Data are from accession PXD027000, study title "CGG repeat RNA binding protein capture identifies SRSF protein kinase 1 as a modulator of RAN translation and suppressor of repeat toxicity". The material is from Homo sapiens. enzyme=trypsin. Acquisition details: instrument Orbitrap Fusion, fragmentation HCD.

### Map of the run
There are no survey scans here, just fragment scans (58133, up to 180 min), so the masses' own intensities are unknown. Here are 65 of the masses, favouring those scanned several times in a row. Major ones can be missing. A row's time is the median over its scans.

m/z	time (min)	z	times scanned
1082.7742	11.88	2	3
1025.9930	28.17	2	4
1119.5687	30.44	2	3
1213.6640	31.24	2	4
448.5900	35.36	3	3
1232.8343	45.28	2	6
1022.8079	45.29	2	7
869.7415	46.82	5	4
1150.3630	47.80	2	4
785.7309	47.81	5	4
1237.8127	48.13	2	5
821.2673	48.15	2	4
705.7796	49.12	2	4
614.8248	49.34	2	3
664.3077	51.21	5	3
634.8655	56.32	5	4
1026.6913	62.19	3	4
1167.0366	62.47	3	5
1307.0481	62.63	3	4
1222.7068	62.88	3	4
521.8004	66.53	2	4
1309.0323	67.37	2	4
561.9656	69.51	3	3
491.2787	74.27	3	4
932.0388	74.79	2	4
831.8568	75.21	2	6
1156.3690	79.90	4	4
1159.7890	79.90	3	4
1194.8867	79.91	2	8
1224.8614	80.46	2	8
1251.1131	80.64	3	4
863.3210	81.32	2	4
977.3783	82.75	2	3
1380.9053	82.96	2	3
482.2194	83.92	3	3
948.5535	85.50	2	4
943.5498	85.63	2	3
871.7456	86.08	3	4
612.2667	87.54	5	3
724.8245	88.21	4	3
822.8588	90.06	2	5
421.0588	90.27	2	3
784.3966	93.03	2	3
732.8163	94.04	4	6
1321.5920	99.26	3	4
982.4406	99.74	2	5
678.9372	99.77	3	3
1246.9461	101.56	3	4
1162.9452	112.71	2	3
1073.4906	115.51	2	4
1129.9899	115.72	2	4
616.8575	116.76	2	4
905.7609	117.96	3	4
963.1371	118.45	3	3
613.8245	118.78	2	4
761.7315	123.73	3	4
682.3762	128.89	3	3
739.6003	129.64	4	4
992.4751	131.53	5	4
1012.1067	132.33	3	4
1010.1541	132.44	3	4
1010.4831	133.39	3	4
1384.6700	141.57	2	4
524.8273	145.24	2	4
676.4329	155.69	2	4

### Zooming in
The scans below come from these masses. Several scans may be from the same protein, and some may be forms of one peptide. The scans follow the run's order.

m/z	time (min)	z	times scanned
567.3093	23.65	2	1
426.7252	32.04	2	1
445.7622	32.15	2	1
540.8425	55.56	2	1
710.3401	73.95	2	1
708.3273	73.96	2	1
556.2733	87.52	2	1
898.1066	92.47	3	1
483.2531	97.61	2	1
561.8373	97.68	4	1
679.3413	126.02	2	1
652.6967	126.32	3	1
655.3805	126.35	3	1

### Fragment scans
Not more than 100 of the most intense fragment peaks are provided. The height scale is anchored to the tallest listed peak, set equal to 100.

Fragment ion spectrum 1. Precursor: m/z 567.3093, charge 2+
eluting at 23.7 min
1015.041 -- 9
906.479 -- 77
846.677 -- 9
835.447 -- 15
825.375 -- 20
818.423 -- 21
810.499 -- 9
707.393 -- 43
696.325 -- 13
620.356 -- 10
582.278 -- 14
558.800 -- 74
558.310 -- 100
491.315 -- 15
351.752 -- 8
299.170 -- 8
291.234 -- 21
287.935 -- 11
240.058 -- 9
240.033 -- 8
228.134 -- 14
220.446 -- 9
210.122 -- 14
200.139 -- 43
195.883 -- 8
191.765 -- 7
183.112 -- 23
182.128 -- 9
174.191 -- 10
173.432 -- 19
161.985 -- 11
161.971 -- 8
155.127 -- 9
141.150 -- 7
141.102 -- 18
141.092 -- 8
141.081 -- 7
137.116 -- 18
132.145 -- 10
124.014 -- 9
Candidate sequences:
- QVAQSEAEK[+8.0142]K[+8.0142]	99%
Peak annotations:
prec-H2O(2+): 558.310
y8: 906.479
prec-NH3(2+): 558.800
y6: 707.393
a2: 200.139
y2: 291.234
y7-NH3: 818.423
b8-H2O: 825.375
y1-H2O: 137.116
y7: 835.447
y4: 491.315
b2-H2O: 210.122
b2: 228.134
b7-H2O: 696.325
y5: 620.356
y1: 155.127
b3: 299.170

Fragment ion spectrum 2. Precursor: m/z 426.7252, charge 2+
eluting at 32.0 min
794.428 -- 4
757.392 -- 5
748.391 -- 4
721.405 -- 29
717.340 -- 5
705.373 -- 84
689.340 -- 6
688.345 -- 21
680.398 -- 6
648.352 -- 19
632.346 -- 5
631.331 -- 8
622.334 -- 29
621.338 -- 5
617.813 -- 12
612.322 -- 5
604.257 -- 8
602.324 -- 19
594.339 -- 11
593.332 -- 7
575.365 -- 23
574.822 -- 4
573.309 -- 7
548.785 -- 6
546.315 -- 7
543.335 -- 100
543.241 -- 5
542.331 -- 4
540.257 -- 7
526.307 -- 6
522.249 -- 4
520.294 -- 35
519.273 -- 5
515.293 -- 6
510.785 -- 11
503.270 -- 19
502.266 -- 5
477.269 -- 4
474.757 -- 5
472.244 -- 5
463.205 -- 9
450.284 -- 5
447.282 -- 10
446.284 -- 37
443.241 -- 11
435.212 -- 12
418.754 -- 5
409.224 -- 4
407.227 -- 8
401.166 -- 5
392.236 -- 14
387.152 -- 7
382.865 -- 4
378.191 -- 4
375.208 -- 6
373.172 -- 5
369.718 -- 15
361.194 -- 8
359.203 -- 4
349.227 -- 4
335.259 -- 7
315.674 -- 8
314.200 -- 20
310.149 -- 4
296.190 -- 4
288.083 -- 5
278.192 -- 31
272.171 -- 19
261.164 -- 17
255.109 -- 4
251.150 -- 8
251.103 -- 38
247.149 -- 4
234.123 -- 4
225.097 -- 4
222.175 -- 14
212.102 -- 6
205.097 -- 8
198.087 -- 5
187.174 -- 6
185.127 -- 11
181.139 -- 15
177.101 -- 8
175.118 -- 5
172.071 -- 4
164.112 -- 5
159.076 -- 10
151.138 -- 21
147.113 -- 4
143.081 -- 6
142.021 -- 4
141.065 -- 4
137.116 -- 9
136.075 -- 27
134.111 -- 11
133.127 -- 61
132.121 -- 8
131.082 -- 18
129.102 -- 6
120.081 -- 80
Candidate sequences:
- FGQQNPR[+6.0201]	99%
Peak annotations:
y6: 705.373
immonium F: 120.081
y4: 520.294
y2: 278.192
y6-NH3: 688.345
y4-NH3: 503.270
y5: 648.352
y2-NH3: 261.164
y1: 181.139
y3: 392.236
b2: 205.097
a2: 177.101
y5-NH3: 631.331
y3-NH3: 375.208
y1-NH3: 164.112

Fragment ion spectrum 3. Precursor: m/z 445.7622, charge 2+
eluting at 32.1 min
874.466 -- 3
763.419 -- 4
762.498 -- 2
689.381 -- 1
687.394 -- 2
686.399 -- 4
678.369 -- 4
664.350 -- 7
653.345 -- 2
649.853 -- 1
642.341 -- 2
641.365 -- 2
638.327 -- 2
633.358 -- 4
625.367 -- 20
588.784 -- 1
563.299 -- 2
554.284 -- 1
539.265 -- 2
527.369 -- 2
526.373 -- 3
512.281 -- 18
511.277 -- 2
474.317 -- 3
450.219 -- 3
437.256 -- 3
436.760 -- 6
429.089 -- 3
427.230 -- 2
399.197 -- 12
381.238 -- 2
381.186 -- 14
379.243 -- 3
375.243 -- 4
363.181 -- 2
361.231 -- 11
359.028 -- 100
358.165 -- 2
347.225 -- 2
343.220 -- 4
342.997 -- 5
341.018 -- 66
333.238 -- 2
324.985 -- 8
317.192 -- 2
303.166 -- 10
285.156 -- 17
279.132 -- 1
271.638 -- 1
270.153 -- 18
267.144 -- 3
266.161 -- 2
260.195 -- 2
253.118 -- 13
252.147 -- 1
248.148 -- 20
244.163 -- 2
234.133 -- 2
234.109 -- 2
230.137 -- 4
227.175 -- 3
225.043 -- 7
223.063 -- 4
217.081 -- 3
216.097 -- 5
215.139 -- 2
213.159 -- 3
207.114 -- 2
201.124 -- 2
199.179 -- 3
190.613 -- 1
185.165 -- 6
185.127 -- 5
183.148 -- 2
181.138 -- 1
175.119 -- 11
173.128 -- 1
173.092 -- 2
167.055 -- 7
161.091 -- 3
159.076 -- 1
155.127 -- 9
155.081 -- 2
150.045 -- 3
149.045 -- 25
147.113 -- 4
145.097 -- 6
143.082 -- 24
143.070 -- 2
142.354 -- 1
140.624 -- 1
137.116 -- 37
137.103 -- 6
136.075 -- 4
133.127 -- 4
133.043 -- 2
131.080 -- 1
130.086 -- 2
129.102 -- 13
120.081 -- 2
Candidate sequences:
- EK[+8.0142]IIEDK[+8.0142]	99%
Peak annotations:
y1-H2O: 137.116
b2-H2O: 248.148
y5: 625.367
y2: 270.153
y4: 512.281
y3-H2O: 381.186
y3: 399.197
b3-H2O: 361.231
y1: 155.127
prec-H2O(2+): 436.760
b3: 379.243
b4-H2O: 474.317
y6(2+): 381.238
b2: 266.161
y2-H2O: 252.147

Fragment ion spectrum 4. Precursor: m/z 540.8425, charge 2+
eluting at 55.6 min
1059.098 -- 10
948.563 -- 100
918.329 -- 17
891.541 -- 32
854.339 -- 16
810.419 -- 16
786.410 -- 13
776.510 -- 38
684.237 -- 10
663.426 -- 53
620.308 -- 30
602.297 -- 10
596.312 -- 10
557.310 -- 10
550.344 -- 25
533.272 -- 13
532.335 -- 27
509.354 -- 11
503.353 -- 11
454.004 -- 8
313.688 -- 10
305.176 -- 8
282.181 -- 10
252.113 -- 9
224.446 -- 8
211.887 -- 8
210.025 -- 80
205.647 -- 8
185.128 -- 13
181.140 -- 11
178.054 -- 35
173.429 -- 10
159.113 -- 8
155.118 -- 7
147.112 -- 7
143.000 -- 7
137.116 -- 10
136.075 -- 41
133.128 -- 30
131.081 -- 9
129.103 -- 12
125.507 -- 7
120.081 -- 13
Candidate sequences:
- K[+4.0251]GDIIQLQR[+6.0201]	99%
Peak annotations:
y8: 948.563
y5: 663.426
y6: 776.510
y7: 891.541
prec-NH3(2+): 532.335
y4: 550.344
y1: 181.140
b3: 305.176

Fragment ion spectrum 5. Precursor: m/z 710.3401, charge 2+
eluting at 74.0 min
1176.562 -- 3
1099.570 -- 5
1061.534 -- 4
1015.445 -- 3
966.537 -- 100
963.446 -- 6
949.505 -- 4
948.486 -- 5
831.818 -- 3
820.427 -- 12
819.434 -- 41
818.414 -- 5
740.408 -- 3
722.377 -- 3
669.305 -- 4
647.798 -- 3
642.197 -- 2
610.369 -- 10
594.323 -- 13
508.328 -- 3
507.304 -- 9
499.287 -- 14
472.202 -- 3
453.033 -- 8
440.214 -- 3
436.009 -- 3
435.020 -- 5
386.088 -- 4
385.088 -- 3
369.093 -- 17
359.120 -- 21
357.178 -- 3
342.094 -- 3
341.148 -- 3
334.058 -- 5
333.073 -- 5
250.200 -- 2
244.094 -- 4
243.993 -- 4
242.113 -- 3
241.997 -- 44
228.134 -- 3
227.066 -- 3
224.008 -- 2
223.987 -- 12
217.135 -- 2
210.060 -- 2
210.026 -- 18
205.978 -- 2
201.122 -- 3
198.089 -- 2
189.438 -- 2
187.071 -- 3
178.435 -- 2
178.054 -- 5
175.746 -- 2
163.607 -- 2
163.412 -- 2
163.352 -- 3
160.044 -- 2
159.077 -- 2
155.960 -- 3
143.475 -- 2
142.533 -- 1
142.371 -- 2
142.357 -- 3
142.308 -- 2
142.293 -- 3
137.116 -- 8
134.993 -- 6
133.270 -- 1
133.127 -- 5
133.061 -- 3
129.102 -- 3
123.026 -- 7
Candidate sequences:
- DQDLEPGAPSMGAK[+4.0251]	85%
Peak annotations:
y9: 819.434
b3: 359.120
y6: 594.323
y10: 948.486
y1-H2O: 133.127
b2: 244.094
b2-NH3: 227.066
b3-NH3: 342.094
y8: 722.377
b4: 472.202

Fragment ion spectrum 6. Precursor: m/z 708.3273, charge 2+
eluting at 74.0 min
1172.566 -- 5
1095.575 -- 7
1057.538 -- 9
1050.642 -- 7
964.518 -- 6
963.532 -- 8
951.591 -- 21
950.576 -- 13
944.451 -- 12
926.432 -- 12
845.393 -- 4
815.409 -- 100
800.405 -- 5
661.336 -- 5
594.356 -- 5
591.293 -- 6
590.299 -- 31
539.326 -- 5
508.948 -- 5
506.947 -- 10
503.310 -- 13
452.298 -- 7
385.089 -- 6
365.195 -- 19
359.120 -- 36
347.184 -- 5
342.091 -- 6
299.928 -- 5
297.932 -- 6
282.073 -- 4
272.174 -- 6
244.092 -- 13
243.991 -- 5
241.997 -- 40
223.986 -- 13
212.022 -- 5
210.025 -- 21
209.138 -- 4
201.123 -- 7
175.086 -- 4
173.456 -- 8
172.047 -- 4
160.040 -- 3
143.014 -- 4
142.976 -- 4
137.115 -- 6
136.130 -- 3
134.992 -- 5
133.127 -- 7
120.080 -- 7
Compared with scan 5, this peptide measures about 4.03 Da lighter. The peaks in common include that scan's b2 and b3. Shifted by that mass: scan 5's y6 to 590.299, y9 to 815.409, y10 to 944.451.
Candidate sequences:
- DQDLEPGAPSMGAK	90%
Peak annotations:
y9: 815.409
b3: 359.120
y6: 590.299
b2: 244.092
y10: 944.451
y11: 1057.538
y2-NH3: 201.123
b3-NH3: 342.091
y12: 1172.566
y7: 661.336

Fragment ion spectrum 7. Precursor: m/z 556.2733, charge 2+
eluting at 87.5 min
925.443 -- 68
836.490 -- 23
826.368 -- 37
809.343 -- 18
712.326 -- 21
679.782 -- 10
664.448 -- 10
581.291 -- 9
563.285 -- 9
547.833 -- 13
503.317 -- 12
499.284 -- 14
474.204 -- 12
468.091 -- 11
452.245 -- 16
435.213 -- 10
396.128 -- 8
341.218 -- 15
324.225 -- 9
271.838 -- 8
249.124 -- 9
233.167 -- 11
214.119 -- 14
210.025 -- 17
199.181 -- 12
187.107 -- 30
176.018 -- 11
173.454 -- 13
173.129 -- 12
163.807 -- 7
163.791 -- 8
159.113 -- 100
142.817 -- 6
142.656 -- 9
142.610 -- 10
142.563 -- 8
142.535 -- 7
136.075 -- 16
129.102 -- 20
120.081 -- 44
Candidate sequences:
- SVVNMEWDK[+4.0251]	99%
Peak annotations:
a2: 159.113
y7: 925.443
y6: 826.368
b2: 187.107
y5: 712.326
y6-NH3: 809.343
y3: 452.245
int VN: 214.119
int VNME: 474.204
y3-NH3: 435.213
y4-H2O: 563.285
y4: 581.291

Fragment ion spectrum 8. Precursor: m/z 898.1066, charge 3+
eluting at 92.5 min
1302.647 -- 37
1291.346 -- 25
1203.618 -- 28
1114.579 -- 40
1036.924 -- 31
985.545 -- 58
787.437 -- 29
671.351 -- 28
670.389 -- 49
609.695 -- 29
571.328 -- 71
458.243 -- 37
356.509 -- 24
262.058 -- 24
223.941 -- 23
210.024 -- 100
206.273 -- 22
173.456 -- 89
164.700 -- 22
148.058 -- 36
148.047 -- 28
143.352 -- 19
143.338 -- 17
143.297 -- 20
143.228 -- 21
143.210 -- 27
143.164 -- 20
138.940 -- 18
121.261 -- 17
Candidate sequences:
- ER[+6.0201]PTPSLNNNC[+57.0215]TTSEDSLVLYNR[+6.0201]	90%
Peak annotations:
y4: 571.328
y8: 985.545
y5: 670.389
y9: 1114.579
y11: 1302.647
y3: 458.243
b7: 787.437

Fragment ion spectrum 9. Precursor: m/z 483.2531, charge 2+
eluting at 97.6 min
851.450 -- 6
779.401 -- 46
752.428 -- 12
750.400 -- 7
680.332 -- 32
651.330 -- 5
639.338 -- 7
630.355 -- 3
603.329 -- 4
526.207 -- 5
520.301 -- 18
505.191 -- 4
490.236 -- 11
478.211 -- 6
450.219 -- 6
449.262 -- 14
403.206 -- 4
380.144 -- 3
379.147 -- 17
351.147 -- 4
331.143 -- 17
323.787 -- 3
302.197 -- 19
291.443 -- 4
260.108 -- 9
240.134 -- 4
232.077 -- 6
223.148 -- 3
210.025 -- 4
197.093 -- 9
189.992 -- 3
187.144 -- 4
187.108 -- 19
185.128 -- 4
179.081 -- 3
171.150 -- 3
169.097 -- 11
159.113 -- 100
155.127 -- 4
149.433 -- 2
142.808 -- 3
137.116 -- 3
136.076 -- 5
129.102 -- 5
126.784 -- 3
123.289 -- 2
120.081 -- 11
Candidate sequences:
- SVVC[+57.0215]AFFK[+8.0142]	99%
Peak annotations:
a2: 159.113
y6: 779.401
y5: 680.332
y2: 302.197
b2: 187.108
y4: 520.301
int C[+57.0215]AF: 379.147
int VC[+57.0215]A: 331.143
y3: 449.262
immonium F: 120.081
b2-H2O: 169.097
int VC[+57.0215]: 260.108
int VC[+57.0215]AF: 478.211
int C[+57.0215]A: 232.077
y1: 155.127
y1-H2O: 137.116

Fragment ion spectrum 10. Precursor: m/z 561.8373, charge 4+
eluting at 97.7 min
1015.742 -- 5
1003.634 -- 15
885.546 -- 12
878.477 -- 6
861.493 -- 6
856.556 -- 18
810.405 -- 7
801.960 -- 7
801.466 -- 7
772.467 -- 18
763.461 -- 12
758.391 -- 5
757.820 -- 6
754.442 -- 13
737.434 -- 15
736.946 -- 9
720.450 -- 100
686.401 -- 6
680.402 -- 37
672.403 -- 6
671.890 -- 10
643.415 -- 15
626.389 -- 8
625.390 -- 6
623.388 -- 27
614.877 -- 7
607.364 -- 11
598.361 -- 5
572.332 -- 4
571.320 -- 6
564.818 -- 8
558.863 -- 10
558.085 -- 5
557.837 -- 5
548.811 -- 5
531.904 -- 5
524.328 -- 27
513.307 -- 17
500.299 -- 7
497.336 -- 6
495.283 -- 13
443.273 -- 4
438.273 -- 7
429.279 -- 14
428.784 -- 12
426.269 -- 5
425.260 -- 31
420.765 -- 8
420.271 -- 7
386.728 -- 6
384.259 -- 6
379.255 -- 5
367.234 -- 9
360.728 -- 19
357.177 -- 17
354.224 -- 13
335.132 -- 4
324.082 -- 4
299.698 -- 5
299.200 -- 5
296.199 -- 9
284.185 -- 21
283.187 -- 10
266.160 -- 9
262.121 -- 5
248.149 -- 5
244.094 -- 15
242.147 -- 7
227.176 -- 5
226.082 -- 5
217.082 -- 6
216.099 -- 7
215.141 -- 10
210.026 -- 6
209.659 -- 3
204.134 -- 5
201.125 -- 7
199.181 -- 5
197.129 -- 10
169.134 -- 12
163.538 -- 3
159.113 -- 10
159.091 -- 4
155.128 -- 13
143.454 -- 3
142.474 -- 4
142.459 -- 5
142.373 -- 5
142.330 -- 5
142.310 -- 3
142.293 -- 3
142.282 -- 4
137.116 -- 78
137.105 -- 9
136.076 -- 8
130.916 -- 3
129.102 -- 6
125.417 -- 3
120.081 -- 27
Candidate sequences:
- K[+8.0142]K[+8.0142]ELQELNELFK[+8.0142]PVVAAQK[+8.0142]	99%
Peak annotations:
y7: 720.450
b2(2+): 137.116
y12(2+): 680.402
y4: 425.260
y5: 524.328
y6: 623.388
immonium F: 120.081
int FK[+8.0142]: 284.185
y7(2+): 360.728
y8: 856.556
b6: 772.467
int ELN: 357.177
b5: 643.415
int NE: 244.094
y9: 1003.634
b6-H2O: 754.442
y3: 354.224
y1: 155.128
int PV-CO: 169.134
b7: 885.546
y8(2+): 428.784
b15(3+): 607.364
y12-NH3(2+): 671.890
y2: 283.187
int PV: 197.129
y10(2+): 558.863
b5(3+): 215.141
y13(2+): 736.946
y2-NH3: 266.160
int PVVA: 367.234
int PVV: 296.199
b5-NH3: 626.389
b9(2+): 564.818
int NE-CO: 216.099
y8-NH3(2+): 420.271
y11-NH3(2+): 614.877
y14(2+): 801.466
b8(2+): 500.299
int PVVAA: 438.273
b6(2+): 386.728
b3-H2O: 384.259
b4-H2O: 497.336
b5-H2O: 625.390
int NE-H2O: 226.082
b7(2+): 443.273

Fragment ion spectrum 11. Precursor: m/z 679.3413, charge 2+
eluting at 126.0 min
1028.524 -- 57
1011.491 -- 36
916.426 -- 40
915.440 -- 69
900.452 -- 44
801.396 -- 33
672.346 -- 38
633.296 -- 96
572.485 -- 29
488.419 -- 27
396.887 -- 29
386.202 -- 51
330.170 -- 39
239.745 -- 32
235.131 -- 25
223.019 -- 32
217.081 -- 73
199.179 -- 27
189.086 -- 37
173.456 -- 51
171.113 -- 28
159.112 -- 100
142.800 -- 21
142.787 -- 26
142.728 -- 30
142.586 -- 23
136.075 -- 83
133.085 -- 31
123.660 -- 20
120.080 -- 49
Candidate sequences:
- SELLNELMDSAK[+8.0142]	90%
Peak annotations:
b2: 217.081
y8: 915.440
y9: 1028.524
b3: 330.170
y6: 672.346
a2: 189.086
y9-NH3: 1011.491
y7: 801.396

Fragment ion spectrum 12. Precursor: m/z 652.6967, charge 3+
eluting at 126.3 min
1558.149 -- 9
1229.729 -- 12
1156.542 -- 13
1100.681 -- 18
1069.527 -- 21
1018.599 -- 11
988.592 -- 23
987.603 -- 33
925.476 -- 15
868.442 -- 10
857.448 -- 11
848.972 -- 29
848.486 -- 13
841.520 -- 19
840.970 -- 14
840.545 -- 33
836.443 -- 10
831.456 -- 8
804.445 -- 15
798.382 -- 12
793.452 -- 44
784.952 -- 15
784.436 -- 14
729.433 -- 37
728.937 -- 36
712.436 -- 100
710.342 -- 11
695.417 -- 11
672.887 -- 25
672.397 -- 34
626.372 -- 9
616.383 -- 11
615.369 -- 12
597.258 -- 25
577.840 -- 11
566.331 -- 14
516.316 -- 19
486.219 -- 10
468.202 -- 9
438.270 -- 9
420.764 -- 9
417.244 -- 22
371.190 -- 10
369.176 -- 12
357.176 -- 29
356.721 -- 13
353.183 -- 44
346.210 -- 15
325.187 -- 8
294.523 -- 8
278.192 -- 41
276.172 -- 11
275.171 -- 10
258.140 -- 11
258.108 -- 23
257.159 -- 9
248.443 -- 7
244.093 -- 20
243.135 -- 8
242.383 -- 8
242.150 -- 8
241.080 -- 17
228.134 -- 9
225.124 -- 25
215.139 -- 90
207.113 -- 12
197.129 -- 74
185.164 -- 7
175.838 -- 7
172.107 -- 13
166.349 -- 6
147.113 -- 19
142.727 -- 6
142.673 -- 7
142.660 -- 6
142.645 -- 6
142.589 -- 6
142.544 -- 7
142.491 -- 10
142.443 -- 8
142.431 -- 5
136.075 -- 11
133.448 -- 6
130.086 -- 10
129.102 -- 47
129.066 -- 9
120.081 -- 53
Candidate sequences:
- ELQELNELFKPVVAAQK	99%
Peak annotations:
y7: 712.436
a2: 215.139
int PV: 197.129
immonium F: 120.081
y1-H2O: 129.102
y14(2+): 793.452
b3-H2O: 353.183
y13(2+) M+1: 729.433
y13(2+): 728.937
y12(2+): 672.397
y9: 987.603
y8: 840.545
y15-NH3(2+): 848.972
int ELN: 357.176
b2-H2O: 225.124
int QE: 258.108
y4: 417.244
int NE: 244.093
y1: 147.113
y5: 516.316
y10: 1100.681
y14-NH3(2+): 784.952
y3: 346.210
y14-H2O(2+): 784.436
int PVVAAQ: 566.331
y7(2+): 356.721
y15-H2O(2+): 848.486
y11(2+): 615.369
y11: 1229.729
y7-NH3: 695.417
int FK: 276.172
y2-NH3: 258.140
b6-NH3: 710.342
y1-NH3: 130.086
y2: 275.171
b3: 371.190
int ELNE: 486.219
int LN: 228.134
y2-H2O: 257.159
y8(2+): 420.764
int PVVAA: 438.270
int LQ: 242.150
b2: 243.135

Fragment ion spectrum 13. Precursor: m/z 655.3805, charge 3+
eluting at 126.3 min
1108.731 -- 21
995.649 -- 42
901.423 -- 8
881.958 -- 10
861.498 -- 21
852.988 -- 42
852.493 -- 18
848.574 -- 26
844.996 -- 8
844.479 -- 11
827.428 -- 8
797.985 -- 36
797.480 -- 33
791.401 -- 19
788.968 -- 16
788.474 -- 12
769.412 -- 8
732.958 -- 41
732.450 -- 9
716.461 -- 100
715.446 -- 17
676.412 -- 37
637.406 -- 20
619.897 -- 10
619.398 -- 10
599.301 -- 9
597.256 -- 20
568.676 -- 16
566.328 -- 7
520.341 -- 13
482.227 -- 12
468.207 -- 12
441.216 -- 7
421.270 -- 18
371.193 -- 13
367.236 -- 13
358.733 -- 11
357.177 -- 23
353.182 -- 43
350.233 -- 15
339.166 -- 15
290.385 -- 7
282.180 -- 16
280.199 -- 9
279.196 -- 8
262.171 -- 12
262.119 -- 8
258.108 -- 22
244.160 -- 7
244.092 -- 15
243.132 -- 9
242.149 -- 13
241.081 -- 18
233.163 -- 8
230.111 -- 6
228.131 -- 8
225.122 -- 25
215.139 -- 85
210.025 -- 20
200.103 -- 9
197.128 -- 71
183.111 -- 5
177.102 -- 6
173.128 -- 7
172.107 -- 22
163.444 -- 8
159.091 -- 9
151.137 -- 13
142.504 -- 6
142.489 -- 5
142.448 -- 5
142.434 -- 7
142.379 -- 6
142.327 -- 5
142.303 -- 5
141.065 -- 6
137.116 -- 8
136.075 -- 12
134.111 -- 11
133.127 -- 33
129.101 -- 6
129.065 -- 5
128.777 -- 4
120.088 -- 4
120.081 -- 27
Compared with scan 12, this peptide measures about 8.05 Da heavier. Recurring here: scan 12's b2 and b3. Moved by the same mass, divided by the ion's charge: that scan's y9 to 995.649, y10 to 1108.731, y12(2+) to 676.412, y13(2+) to 732.958, y14(2+) to 797.480.
Candidate sequences:
- ELQELNELFK[+4.0251]PVVAAQK[+4.0251]	99%
Peak annotations:
y7: 716.461
a2: 215.139
int PV: 197.128
b3-H2O: 353.182
y9: 995.649
y15-NH3(2+): 852.988
y13(2+): 732.958
y12(2+): 676.412
y14(2+) M+1: 797.985
y1-H2O: 133.127
y14(2+): 797.480
immonium F: 120.081
y8: 848.574
b2-H2O: 225.122
int ELN: 357.177
int AQ-CO: 172.107
int QE: 258.108
y10: 1108.731
y15(2+): 861.498
y15-H2O(2+): 852.493
y4: 421.270
y14-NH3(2+): 788.968
int ELN-H2O: 339.166
y3: 350.233
int NE: 244.092
int PVVA: 367.236
y5: 520.341
y1: 151.137
int LQ: 242.149
b3: 371.193
y14-H2O(2+): 788.474
b4-H2O: 482.227
y2-NH3: 262.171
y7(2+): 358.733
y1-NH3: 134.111
y6: 619.398
int AQ: 200.103
b2: 243.132
y2: 279.196
int PVVAAQ: 566.328
int QE-CO: 230.111

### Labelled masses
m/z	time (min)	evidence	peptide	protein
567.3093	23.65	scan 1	QVAQSEAEK[+8.0142]K[+8.0142]	ZC3H15
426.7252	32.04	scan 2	FGQQNPR[+6.0201]	ZC3H15
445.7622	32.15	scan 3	EK[+8.0142]IIEDK[+8.0142]	ZC3H15
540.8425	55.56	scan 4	K[+4.0251]GDIIQLQR[+6.0201]	EPRS1
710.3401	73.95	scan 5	DQDLEPGAPSMGAK[+4.0251]	EPRS1
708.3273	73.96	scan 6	DQDLEPGAPSMGAK	EPRS1
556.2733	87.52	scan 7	SVVNMEWDK[+4.0251]	EPRS1
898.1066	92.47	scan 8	ER[+6.0201]PTPSLNNNC[+57.0215]TTSEDSLVLYNR[+6.0201]	EPRS1
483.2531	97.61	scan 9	SVVC[+57.0215]AFFK[+8.0142]	ZC3H15
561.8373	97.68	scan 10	K[+8.0142]K[+8.0142]ELQELNELFK[+8.0142]PVVAAQK[+8.0142]	ZC3H15
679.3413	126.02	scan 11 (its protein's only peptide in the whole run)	SELLNELMDSAK[+8.0142]	PTCD3 (rests on one peptide)
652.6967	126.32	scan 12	ELQELNELFKPVVAAQK	ZC3H15
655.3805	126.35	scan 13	ELQELNELFK[+4.0251]PVVAAQK[+4.0251]	ZC3H15

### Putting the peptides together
- Scans 1, 2, 3, 9, 10, 12 and 13: 6 peptides of Zinc finger CCCH domain-containing protein 15 (ZC3H15, Q8WU90). These scans cover residues 21-27, 52-68, 75-93 and 102-109 of its 426 residues.
- Scans 4, 5, 6, 7 and 8: 4 peptides of Bifunctional glutamate/proline--tRNA ligase (EPRS1, P07814). These scans cover residues 483-491, 666-674, 734-756 and 1464-1477 of its 1512 residues.